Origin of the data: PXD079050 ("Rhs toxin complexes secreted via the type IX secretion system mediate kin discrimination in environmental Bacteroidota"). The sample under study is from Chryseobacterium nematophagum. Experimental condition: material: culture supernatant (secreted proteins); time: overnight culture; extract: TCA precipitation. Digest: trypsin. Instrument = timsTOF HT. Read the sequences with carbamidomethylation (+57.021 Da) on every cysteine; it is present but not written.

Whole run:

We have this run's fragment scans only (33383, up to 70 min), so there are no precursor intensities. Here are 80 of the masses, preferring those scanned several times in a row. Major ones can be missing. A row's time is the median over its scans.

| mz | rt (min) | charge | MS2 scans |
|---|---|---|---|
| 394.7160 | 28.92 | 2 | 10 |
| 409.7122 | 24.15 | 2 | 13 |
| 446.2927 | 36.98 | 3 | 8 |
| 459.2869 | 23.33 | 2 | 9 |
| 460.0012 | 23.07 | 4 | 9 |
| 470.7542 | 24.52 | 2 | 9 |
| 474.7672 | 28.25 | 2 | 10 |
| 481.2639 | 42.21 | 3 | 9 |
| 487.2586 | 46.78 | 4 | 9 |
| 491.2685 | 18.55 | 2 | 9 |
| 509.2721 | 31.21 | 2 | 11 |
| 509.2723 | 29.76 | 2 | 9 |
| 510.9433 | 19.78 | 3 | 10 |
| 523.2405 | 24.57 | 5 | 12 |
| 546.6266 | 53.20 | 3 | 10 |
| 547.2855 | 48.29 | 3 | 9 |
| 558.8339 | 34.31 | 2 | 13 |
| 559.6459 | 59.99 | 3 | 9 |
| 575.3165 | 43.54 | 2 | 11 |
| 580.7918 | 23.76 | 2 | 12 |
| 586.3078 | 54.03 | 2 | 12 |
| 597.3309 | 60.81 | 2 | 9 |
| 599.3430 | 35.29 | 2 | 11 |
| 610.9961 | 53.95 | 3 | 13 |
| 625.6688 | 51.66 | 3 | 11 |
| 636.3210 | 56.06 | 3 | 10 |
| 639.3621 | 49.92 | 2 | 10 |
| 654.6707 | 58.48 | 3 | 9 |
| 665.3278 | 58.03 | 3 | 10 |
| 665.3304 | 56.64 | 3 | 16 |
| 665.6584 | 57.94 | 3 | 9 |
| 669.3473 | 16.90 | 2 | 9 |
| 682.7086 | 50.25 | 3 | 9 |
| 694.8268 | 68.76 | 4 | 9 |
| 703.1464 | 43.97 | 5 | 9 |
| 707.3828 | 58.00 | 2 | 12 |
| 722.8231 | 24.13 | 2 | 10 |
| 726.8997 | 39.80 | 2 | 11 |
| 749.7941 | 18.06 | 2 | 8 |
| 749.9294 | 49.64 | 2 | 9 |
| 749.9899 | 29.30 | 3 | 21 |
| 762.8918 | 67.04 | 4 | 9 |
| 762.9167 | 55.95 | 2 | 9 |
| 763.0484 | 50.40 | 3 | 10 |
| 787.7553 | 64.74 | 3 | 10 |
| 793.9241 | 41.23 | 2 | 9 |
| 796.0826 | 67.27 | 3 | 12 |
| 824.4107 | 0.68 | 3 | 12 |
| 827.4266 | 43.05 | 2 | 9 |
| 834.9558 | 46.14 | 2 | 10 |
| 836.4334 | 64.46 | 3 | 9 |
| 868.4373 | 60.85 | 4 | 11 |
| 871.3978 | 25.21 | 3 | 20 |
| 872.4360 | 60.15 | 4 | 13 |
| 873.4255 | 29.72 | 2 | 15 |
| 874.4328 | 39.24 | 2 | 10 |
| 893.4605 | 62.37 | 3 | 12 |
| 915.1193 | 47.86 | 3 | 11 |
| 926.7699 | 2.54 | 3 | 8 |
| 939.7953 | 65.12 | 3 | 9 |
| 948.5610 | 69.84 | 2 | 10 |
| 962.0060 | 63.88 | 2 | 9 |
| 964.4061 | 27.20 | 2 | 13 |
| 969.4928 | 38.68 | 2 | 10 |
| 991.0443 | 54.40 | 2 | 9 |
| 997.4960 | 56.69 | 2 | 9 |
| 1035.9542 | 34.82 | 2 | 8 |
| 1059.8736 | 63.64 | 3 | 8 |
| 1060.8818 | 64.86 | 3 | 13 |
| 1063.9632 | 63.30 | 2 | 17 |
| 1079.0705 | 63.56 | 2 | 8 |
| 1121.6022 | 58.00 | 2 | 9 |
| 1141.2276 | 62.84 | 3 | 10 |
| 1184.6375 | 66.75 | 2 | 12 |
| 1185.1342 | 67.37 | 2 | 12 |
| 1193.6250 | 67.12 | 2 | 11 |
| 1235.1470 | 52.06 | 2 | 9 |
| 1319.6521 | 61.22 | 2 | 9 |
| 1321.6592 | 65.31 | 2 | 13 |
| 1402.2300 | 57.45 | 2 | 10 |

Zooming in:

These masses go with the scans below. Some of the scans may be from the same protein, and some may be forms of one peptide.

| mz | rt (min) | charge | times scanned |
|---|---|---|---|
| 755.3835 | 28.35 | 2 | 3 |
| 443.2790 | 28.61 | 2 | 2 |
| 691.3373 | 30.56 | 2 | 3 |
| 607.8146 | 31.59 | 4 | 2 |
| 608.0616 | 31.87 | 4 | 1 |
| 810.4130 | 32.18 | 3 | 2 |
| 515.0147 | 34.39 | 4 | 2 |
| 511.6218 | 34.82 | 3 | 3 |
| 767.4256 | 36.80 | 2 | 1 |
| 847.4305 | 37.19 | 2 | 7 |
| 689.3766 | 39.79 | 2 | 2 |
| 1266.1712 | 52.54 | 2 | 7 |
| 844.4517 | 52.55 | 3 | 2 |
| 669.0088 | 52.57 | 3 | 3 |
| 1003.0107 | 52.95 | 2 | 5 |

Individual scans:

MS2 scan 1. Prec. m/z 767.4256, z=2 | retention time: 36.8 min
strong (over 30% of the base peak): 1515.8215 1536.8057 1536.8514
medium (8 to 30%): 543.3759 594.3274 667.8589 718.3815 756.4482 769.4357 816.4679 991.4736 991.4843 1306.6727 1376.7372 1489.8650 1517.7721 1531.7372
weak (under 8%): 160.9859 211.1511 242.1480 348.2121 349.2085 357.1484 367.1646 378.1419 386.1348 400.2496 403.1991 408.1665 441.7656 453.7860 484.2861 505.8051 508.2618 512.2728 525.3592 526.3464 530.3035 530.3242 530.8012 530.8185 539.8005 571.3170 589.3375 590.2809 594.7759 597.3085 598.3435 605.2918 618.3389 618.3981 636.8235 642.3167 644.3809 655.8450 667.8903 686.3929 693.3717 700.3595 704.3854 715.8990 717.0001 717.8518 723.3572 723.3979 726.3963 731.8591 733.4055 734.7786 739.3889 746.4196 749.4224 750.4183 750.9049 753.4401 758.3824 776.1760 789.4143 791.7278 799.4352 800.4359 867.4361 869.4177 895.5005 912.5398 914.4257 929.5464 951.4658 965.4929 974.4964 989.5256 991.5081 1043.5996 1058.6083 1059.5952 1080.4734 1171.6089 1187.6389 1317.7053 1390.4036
Ions assigned:
525.3592: y4-H2O
526.3464: y4-NH3
543.3759: y4
594.3274: y10²⁺
605.2918: b5
667.8589: y11²⁺
700.3595: b6-H2O
718.3815: b6
723.3979: y12-NH3²⁺
789.4143: b7
799.4352: y7-NH3
816.4679: y7
912.5398: y8-NH3
929.5464: y8
991.4736: b9
1058.6083: y9
1187.6389: y10
Call: AKFEQ(deam)LASDLVRR (prob. 0.99)

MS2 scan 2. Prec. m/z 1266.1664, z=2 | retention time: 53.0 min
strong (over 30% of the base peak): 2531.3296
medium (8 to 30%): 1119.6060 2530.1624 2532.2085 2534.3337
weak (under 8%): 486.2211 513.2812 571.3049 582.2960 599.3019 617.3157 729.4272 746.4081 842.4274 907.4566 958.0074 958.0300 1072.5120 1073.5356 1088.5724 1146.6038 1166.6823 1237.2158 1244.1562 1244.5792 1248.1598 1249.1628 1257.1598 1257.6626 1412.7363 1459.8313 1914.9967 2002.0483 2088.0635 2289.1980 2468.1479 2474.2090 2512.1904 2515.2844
Ions assigned:
599.3019: b6-H2O
617.3157: b6
746.4081: y8
842.4274: b8
958.0074: y18²⁺
1072.5120: b10
1088.5724: y21²⁺
1119.6060: y11
1257.1598: prec-H2O²⁺
1257.6626: prec-NH3²⁺
1412.7363: b13
1459.8313: y14
1914.9967: y18
2002.0483: y19
2289.1980: y22
2531.3296: prec
Call: IELSSSPQTEINLPYITATATGPK (prob. 0.90)

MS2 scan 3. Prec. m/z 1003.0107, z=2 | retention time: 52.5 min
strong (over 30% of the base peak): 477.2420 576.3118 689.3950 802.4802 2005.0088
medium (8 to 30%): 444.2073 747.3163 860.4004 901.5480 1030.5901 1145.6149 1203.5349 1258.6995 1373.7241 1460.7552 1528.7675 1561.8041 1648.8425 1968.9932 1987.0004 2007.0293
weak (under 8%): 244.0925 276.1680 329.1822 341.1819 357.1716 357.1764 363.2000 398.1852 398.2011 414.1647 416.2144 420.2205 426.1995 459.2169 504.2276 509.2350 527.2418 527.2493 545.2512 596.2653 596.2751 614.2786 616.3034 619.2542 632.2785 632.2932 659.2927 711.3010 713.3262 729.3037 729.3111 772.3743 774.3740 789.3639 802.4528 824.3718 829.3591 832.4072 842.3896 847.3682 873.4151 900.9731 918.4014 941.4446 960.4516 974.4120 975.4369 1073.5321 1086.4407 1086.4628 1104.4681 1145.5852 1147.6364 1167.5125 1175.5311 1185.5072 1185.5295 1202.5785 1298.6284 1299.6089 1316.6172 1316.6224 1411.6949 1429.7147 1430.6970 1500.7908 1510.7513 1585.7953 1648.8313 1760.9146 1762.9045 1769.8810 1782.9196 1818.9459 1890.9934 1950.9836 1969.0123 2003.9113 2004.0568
Ions assigned:
244.0925: b3
276.1680: y2
329.1822: a4
357.1764: b4
363.2000: y3
416.2144: a5
420.2205: y4
426.1995: b5-H2O
444.2073: b5
477.2420: y5
527.2493: b6-H2O
545.2512: b6
576.3118: y6
614.2786: b7-H2O
632.2932: b7
689.3950: y7
729.3037: b8-H2O
747.3163: b8
802.4802: y8
832.4072: a9
842.3896: b9-H2O
860.4004: b9
900.9731: y18-H2O²⁺
901.5480: y9
975.4369: b10
1030.5901: y10
1086.4628: b11-H2O
1104.4681: b11
1145.6149: y11
1185.5295: b12-H2O
1203.5349: b12
1258.6995: y12
1298.6284: b13-H2O
1316.6224: b13
1373.7241: y13
1411.6949: b14-H2O
1429.7147: b14
1460.7552: y14
1510.7513: b15-H2O
1528.7675: b15
1561.8041: y15
1585.7953: b16
1648.8425: y16
1818.9459: y18
2005.0088: prec
Call: DAGLSTSDIDEVILVGGSTR (prob. 0.99)

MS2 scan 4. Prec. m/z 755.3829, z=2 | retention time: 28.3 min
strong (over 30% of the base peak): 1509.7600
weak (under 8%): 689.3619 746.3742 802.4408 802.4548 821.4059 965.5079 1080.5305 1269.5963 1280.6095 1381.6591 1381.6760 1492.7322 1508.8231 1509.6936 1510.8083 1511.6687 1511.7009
Ions assigned:
689.3619: y6
746.3742: prec-H2O²⁺
802.4408: y7
821.4059: b7
965.5079: y8
1080.5305: y9
1280.6095: y11
1381.6591: y12
1509.7600: prec
Call: KTAEDYLGQEVTR (prob. 0.90)

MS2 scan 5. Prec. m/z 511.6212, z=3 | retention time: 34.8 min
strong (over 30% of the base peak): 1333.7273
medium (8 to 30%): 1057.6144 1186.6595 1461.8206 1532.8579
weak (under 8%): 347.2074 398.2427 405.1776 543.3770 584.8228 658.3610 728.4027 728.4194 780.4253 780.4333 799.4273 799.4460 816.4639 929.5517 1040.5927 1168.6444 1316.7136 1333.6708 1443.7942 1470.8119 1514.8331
Compared with scan 1, the neutral mass is about 0.99 Da lighter. Recurring here: scan 1's y4, y7 and y8. Moved by the same mass: scan 1's y9 to 1057.6144, y10 to 1186.6595.
Ions assigned:
347.2074: b3
405.1776: FEQ internal
543.3770: y4
584.8228: y10-H2O²⁺
658.3610: y11-H2O²⁺
728.4027: y6-NH3
799.4460: y7-NH3
816.4639: y7
929.5517: y8
1040.5927: y9-NH3
1057.6144: y9
1168.6444: y10-H2O
1186.6595: y10
1316.7136: y11-NH3
1333.7273: y11
1443.7942: y12-H2O
1461.8206: y12
1532.8579: prec
Call: AKFEQLASDLVRR (prob. 0.99)

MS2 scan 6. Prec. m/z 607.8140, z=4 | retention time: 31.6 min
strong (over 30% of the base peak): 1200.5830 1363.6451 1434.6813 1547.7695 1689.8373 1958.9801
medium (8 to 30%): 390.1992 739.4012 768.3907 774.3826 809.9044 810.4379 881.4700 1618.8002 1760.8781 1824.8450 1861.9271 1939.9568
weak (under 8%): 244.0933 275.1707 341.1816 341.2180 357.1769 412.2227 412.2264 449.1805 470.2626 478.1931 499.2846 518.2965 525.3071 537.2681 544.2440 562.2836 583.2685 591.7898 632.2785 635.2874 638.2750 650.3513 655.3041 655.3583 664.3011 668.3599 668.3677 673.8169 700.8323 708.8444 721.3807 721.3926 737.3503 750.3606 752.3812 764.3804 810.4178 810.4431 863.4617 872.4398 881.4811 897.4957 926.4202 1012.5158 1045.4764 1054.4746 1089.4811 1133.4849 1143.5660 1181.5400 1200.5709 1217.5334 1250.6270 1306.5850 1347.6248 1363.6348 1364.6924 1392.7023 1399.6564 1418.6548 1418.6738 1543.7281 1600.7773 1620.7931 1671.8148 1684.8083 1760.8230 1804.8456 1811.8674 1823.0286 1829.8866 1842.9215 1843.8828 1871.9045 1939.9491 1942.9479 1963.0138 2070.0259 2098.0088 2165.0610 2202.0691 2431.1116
Ions assigned:
244.0933: NE internal
275.1707: y2
341.1816: PTAA internal
341.2180: b3
357.1769: INE internal
390.1992: y3
412.2227: PTAAA internal
470.2626: b4
518.2965: y4
525.3071: PTAAAL internal
591.7898: y10-H2O²⁺
650.3513: b6-H2O
655.3583: y5
668.3599: b6
673.8169: y11-NH3²⁺
708.8444: y12-H2O²⁺
721.3926: b7-H2O
739.4012: b7
774.3826: y13²⁺
809.9044: y14²⁺
810.4379: b8
863.4617: b9-H2O
872.4398: y16-NH3²⁺
881.4700: b9
897.4957: y7
1012.5158: y8
1143.5660: y9
1200.5830: y10
1363.6451: y11
1434.6813: y12
1547.7695: y13
1600.7773: y14-H2O
1618.8002: y14
1671.8148: y15-H2O
1689.8373: y15
1760.8781: y16
1861.9271: y17
1958.9801: y18
2070.0259: y19-H2O
2202.0691: y20
Call: IINEPTAAALAYGMDKNHKDQK (prob. 0.99)

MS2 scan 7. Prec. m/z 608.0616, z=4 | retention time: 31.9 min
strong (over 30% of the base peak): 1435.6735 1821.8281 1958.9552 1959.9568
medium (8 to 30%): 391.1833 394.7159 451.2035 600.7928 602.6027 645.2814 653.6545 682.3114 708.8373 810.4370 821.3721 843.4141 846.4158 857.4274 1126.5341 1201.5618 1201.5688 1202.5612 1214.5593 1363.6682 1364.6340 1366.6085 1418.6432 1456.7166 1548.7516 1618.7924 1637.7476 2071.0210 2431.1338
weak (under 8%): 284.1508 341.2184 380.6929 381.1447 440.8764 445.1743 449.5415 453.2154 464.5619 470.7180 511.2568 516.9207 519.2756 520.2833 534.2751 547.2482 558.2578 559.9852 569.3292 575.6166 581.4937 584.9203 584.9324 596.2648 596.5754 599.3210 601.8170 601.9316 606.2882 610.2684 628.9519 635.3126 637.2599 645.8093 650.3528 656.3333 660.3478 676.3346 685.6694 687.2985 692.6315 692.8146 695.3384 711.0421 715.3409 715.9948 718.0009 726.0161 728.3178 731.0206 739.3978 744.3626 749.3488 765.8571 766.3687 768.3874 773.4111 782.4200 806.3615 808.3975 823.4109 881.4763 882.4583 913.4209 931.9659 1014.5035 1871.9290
Compared with scan 6, the neutral mass is about 0.99 Da heavier. Shared peaks include scan 6's b3, b7, b8 and b9. Moved by the same mass: that scan's y3 to 391.1833, y4 to 519.2756, y5 to 656.3333, y10 to 1201.5618, y11 to 1364.6340.
Ions assigned:
341.2184: b3
391.1833: y3
516.9207: y13³⁺
519.2756: y4
650.3528: b6-H2O
656.3333: y5
739.3978: b7
766.3687: y13-NH3²⁺
810.4370: b8
881.4763: b9
931.9659: y17²⁺
1126.5341: y9-H2O
1201.5618: y10
1364.6340: y11
1418.6432: y12-NH3
1435.6735: y12
1548.7516: y13
1959.9568: y18
Call: IINEPTAAALAYGMDKNHKDQ(deam)K (prob. 0.98)

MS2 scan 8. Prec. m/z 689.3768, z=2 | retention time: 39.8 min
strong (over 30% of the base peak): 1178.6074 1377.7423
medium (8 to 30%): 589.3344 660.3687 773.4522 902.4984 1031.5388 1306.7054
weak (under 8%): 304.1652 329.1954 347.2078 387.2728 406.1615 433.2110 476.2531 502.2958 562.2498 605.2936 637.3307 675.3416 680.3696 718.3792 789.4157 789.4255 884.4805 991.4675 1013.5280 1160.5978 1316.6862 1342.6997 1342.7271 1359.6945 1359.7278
Compared with scan 1, the neutral mass is about 156.10 Da lighter. The peaks in common include scan 1's b5, b6, b7 and b9. Moved by the same mass: that scan's y4 to 387.2728 (y3 here), y7 to 660.3687 (y6 here), y8 to 773.4522 (y7 here), y9 to 902.4984 (y8 here), y10 to 1031.5388 (y9 here).
Ions assigned:
329.1954: b3-H2O
347.2078: b3
387.2728: y3
406.1615: FEQ(deam) internal
476.2531: b4
502.2958: y4
589.3344: y5
605.2936: b5
660.3687: y6
680.3696: prec-H2O²⁺
718.3792: b6
773.4522: y7
789.4157: b7
884.4805: y8-H2O
902.4984: y8
991.4675: b9
1013.5280: y9-H2O
1031.5388: y9
1160.5978: y10-H2O
1178.6074: y10
1306.7054: y11
1377.7423: prec
Call: AKFEQ(deam)LASDLVR (prob. 0.99)

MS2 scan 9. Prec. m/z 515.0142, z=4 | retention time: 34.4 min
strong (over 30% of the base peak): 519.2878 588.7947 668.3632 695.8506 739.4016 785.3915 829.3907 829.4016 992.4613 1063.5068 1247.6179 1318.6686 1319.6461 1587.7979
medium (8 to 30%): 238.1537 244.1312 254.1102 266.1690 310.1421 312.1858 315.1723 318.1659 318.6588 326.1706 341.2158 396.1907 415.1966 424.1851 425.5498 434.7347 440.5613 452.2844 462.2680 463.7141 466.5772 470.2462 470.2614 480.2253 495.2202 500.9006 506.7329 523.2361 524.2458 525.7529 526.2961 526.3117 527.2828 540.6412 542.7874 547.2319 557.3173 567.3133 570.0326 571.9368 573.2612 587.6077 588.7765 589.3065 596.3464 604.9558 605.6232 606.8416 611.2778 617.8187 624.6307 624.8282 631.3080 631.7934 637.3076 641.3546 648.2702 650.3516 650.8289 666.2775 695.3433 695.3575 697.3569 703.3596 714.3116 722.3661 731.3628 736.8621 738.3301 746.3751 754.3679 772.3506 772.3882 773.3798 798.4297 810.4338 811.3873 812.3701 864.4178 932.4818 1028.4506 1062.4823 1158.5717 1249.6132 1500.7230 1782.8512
Against scan 6, the neutral mass is about 371.20 Da lighter. Shared peaks include scan 6's b3, b4, b6, b7 and b8. Moved by the same mass, divided by the ion's charge: that scan's y10 to 829.4016 (y7 here), y11 to 992.4613 (y8 here), y13²⁺ to 588.7947 (y10²⁺ here), y14 to 1247.6179 (y11 here), y18 to 1587.7979 (y15 here).
Ions assigned:
244.1312: DK internal
341.2158: b3
415.1966: y7²⁺
470.2614: b4
526.3117: y4
567.3133: b5
588.7947: y10²⁺
650.3516: b6-H2O
650.8289: y12-H2O²⁺
668.3632: b6
695.3575: y13²⁺
722.3661: b7-NH3
736.8621: y14-H2O²⁺
739.4016: b7
754.3679: y6-H2O
772.3882: y6
785.3915: y15-H2O²⁺
810.4338: b8
811.3873: y7-H2O
812.3701: y7-NH3
829.4016: y7
992.4613: y8
1063.5068: y9
1158.5717: y10-H2O
1247.6179: y11
1318.6686: y12
1587.7979: y15
Call: IINEPTAAALAYGMDKNHK (prob. 0.90)

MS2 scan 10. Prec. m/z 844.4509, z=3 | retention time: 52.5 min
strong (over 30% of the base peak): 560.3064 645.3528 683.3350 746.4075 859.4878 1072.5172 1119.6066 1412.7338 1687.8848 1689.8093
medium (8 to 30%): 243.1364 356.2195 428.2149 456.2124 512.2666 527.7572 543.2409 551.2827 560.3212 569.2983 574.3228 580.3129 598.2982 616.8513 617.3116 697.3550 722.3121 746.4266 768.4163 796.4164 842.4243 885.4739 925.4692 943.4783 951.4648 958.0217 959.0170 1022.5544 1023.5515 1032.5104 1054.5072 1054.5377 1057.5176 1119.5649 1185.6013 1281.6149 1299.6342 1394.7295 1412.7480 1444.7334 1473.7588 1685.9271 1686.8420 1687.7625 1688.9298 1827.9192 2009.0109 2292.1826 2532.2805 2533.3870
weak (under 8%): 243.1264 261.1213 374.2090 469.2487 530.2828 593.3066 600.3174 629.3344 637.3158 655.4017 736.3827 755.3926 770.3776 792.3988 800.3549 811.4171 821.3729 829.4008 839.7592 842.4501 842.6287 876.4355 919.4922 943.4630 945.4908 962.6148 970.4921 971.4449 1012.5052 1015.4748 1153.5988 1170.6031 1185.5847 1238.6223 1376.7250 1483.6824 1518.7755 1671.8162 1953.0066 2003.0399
The same neutral mass as scan 2, in a different charge state and at about the same time. Shared peaks include that scan's b6, b8, b10, b13, y8, y11 and y18²⁺.
Ions assigned:
243.1364: b2
356.2195: b3
374.2090: LPY internal
456.2124: PQTE internal
512.2666: b5-H2O
530.2828: b5
560.3064: y11²⁺
569.2983: PQTEI internal
574.3228: y6
616.8513: y12²⁺
617.3116: b6
645.3528: y7
683.3350: PQTEIN internal
746.4075: y8
842.4243: b8
842.4501: y9-NH3
859.4878: y9
925.4692: b9-H2O
943.4783: b9
958.0217: y18²⁺
1022.5544: y10
1054.5072: b10-H2O
1072.5172: b10
1119.6066: y11
1185.6013: b11
1281.6149: b12-H2O
1299.6342: b12
1394.7295: b13-H2O
1412.7338: b13
Call: IELSSSPQTEINLPYITATATGPK (prob. 0.99)

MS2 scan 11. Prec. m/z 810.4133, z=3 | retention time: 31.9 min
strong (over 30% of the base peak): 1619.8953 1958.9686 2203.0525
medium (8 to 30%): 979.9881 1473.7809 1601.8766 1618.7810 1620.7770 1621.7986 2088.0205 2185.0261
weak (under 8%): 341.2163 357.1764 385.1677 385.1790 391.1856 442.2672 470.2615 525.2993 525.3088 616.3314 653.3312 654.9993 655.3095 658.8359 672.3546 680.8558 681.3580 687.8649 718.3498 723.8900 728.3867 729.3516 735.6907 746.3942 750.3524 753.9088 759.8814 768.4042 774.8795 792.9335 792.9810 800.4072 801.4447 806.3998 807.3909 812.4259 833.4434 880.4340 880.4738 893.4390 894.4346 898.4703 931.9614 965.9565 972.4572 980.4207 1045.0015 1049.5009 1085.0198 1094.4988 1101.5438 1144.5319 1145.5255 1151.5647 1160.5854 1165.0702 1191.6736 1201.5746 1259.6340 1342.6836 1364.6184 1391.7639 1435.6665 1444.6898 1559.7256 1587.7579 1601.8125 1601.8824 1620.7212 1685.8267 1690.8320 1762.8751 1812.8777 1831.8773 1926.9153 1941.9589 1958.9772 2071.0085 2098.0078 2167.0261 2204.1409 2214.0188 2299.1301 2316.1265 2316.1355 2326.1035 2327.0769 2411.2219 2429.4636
Same neutral mass as scan 7, at another charge and at about the same time. Recurring here: scan 7's b3, y3, y10, y11, y12 and y17²⁺.
Ions assigned:
341.2163: b3
357.1764: INE internal
391.1856: y3
442.2672: a4
470.2615: b4
774.8795: y13²⁺
880.4738: y7-H2O
898.4703: y7
931.9614: y17²⁺
1045.0015: y19²⁺
1144.5319: y9
1201.5746: y10
1364.6184: y11
1435.6665: y12
1690.8320: y15
1941.9589: y18-H2O
2071.0085: y19-H2O
2185.0261: y20-H2O
2203.0525: y20
2299.1301: y21-NH3
2316.1265: y21
Call: IINEPTAAALAYGMDKNHKDQ(deam)K (prob. 0.80); alternatively IINEPTAAALAYGMDKN(deam)HKDQK (prob. 0.10)

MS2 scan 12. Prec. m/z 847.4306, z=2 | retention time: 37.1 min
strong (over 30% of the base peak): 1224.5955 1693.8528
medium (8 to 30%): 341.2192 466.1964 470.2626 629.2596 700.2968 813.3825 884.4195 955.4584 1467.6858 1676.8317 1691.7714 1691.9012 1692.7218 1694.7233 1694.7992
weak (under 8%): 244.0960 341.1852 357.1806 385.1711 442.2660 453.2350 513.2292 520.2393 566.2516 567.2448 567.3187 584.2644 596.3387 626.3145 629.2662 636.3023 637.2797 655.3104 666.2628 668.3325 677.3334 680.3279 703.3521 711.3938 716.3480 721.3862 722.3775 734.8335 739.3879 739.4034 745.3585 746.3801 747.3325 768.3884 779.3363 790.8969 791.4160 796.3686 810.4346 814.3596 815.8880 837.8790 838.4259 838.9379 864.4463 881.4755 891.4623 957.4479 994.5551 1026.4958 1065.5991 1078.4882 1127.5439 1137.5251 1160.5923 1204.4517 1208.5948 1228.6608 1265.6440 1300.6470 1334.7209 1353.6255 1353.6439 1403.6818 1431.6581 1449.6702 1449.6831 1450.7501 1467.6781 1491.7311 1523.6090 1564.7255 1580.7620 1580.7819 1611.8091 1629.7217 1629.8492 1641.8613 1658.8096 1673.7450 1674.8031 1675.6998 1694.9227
Against scan 9, the neutral mass is about 363.18 Da lighter. Shared peaks include that scan's b3, b4, b5, b7 and b8. Moved by the same mass: that scan's y11 to 884.4195 (y8 here), y15 to 1224.5955 (y12 here).
Ions assigned:
341.1852: PTAA internal
341.2192: b3
357.1806: INE internal
442.2660: a4
453.2350: b4-NH3
466.1964: y4
470.2626: b4
567.3187: b5
629.2596: y5
636.3023: y6-CH4SO
677.3334: y13²⁺
700.2968: y6
721.3862: b7-H2O
722.3775: b7-NH3
739.4034: b7
790.8969: y15²⁺
796.3686: y7-NH3
810.4346: b8
813.3825: y7
838.4259: prec-H2O²⁺
864.4463: b9-NH3
881.4755: b9
884.4195: y8
891.4623: y9-CH4SO
955.4584: y9
994.5551: b10
1026.4958: y10
1065.5991: b11
1127.5439: y11
1160.5923: y12-CH4SO
1224.5955: y12
1228.6608: b12
1353.6439: y13
1403.6818: y14-CH4SO
1449.6702: y14-H2O
1467.6781: y14
1580.7620: y15
1693.8528: prec
Call: IINEPTAAALAYGM(ox)DK (prob. 0.99)

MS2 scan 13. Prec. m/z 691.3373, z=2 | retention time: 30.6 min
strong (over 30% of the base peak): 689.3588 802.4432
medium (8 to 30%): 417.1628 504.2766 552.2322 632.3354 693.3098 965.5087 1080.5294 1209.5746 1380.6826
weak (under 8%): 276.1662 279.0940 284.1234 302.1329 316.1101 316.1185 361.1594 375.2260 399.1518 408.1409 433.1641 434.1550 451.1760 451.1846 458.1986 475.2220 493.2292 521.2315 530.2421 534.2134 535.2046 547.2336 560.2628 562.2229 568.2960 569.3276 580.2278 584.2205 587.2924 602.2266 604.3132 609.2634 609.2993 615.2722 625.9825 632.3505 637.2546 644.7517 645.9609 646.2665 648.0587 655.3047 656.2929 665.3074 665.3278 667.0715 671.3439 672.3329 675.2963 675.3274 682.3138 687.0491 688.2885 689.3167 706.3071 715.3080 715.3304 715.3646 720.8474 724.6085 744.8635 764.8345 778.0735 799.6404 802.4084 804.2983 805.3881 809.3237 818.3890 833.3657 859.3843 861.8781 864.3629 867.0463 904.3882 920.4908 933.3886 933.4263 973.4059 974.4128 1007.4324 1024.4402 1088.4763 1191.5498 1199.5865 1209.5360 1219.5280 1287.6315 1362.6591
Against scan 4, this peptide measures about 128.09 Da lighter. Recurring here: scan 4's y6, y7, y8 and y9. Moved by the same mass: scan 4's b7 to 693.3098 (b6 here).
Ions assigned:
276.1662: y2
284.1234: b3-H2O
302.1329: b3
399.1518: b4-H2O
408.1409: EDY internal
417.1628: b4
504.2766: y4
552.2322: a5
562.2229: b5-H2O
580.2278: b5
632.3354: y5
671.3439: y6-H2O
672.3329: y6-NH3
675.2963: b6-H2O
689.3588: y6
693.3098: b6
802.4432: y7
965.5087: y8
1007.4324: b9
1080.5294: y9
1088.4763: b10-H2O
1191.5498: y10-H2O
1209.5746: y10
Call: TAEDYLGQEVTR (prob. 0.99)

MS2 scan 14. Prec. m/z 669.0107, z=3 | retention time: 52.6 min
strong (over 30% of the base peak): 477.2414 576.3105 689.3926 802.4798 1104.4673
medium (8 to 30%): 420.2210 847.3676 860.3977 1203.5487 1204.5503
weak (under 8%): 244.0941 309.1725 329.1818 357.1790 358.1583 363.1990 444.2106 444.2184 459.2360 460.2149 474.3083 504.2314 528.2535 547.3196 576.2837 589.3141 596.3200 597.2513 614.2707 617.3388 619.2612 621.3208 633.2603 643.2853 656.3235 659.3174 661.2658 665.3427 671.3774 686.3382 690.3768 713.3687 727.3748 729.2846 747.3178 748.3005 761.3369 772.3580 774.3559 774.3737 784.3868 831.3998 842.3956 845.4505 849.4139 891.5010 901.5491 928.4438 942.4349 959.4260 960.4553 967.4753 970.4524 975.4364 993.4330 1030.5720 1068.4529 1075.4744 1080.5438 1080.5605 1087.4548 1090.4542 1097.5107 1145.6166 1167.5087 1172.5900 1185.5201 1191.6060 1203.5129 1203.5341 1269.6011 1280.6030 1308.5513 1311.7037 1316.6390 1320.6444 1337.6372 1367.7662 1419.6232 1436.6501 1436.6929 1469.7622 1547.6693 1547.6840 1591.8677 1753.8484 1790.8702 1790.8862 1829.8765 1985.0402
Same neutral mass as scan 3, at another charge and at about the same time. Shared peaks include that scan's y3, y4, y5, y6, y7, y8, y9 and y11.
Ions assigned:
244.0941: b3
329.1818: a4
357.1790: b4
358.1583: IDE internal
363.1990: y3
420.2210: y4
444.2106: b5
459.2360: y5-H2O
460.2149: y5-NH3
477.2414: y5
576.3105: y6
614.2707: b7-H2O
671.3774: y7-H2O
689.3926: y7
747.3178: b8
802.4798: y8
842.3956: b9-H2O
860.3977: b9
901.5491: y9
975.4364: b10
1104.4673: b11
1145.6166: y11
1185.5201: b12-H2O
1203.5341: b12
1316.6390: b13
Call: DAGLSTSDIDEVILVGGSTR (prob. 0.99)

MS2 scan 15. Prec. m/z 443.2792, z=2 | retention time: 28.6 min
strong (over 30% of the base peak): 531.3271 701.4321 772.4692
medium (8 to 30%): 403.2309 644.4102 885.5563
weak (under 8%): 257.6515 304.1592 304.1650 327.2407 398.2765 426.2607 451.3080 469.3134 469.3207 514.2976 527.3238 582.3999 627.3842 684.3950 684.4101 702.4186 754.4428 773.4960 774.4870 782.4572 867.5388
Ions assigned:
257.6515: y4-NH3²⁺
304.1592: y2
398.2765: GLKV internal
403.2309: y3
514.2976: y4-NH3
531.3271: y4
582.3999: b6
627.3842: y5-NH3
644.4102: y5
684.4101: y6-NH3
701.4321: y6
772.4692: y7
885.5563: prec
Call: IAGLKVER (prob. 0.99)

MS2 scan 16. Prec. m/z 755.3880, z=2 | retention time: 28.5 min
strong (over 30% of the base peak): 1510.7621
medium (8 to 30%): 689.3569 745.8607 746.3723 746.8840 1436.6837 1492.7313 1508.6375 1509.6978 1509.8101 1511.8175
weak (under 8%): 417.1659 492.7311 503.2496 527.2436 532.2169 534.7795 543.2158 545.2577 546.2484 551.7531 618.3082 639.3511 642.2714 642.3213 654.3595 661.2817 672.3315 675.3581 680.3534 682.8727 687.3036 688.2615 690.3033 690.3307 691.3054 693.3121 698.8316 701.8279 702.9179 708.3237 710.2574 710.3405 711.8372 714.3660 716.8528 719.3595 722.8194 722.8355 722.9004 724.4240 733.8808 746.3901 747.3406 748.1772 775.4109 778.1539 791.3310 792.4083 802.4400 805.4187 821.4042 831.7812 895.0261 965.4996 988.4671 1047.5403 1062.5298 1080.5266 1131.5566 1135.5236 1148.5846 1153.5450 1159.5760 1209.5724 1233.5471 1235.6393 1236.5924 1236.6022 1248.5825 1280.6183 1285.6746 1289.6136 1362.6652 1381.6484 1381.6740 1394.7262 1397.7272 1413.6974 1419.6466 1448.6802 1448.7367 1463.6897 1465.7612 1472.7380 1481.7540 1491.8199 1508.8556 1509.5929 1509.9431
The same precursor as scan 4 and at about the same time. Recurring here: scan 4's b7, y6, y7, y8, y9, y11 and y12.
Ions assigned:
527.2436: b5-H2O
545.2577: b5
672.3315: y6-NH3
689.3569: y6
690.3033: b6-H2O
691.3054: b6-NH3
708.3237: b6
746.3723: prec-H2O²⁺
802.4400: y7
821.4042: b7
965.4996: y8
988.4671: b9-H2O
1062.5298: y9-H2O
1080.5266: y9
1135.5236: b10
1209.5724: y10
1280.6183: y11
1381.6484: y12
Call: KTAEDYLGQEVTR (prob. 0.99)

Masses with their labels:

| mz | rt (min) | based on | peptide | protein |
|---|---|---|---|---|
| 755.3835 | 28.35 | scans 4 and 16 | KTAEDYLGQEVTR | dnaK |
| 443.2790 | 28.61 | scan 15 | IAGLKVER | dnaK |
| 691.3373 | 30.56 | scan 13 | TAEDYLGQEVTR | dnaK |
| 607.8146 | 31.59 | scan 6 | IINEPTAAALAYGMDKNHKDQK | dnaK |
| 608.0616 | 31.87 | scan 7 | IINEPTAAALAYGMDKNHKDQ(deam)K | dnaK |
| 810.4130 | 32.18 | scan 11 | IINEPTAAALAYGMDKNHKDQ(deam)K (site uncertain) | dnaK |
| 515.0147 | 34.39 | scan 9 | IINEPTAAALAYGMDKNHK | dnaK |
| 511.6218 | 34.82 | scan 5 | AKFEQLASDLVRR | dnaK |
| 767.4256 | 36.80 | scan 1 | AKFEQ(deam)LASDLVRR | dnaK |
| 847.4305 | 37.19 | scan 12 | IINEPTAAALAYGM(ox)DK | dnaK |
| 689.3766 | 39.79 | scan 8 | AKFEQ(deam)LASDLVR | dnaK |
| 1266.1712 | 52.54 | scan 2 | IELSSSPQTEINLPYITATATGPK | dnaK |
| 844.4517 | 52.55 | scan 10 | IELSSSPQTEINLPYITATATGPK | dnaK |
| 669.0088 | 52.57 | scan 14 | DAGLSTSDIDEVILVGGSTR | dnaK |
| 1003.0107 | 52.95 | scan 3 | DAGLSTSDIDEVILVGGSTR | dnaK |

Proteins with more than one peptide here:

- Scans 1, 2, 3, 4, 5, 6, 7, 8, 9, 10, 11, 12, 13, 14, 15 and 16: 10 peptides of Chaperone protein DnaK (dnaK, A0A3M7LBM4). These scans cover residues 123-135, 158-187, 265-288, 297-309 and 320-339 of its 630 residues.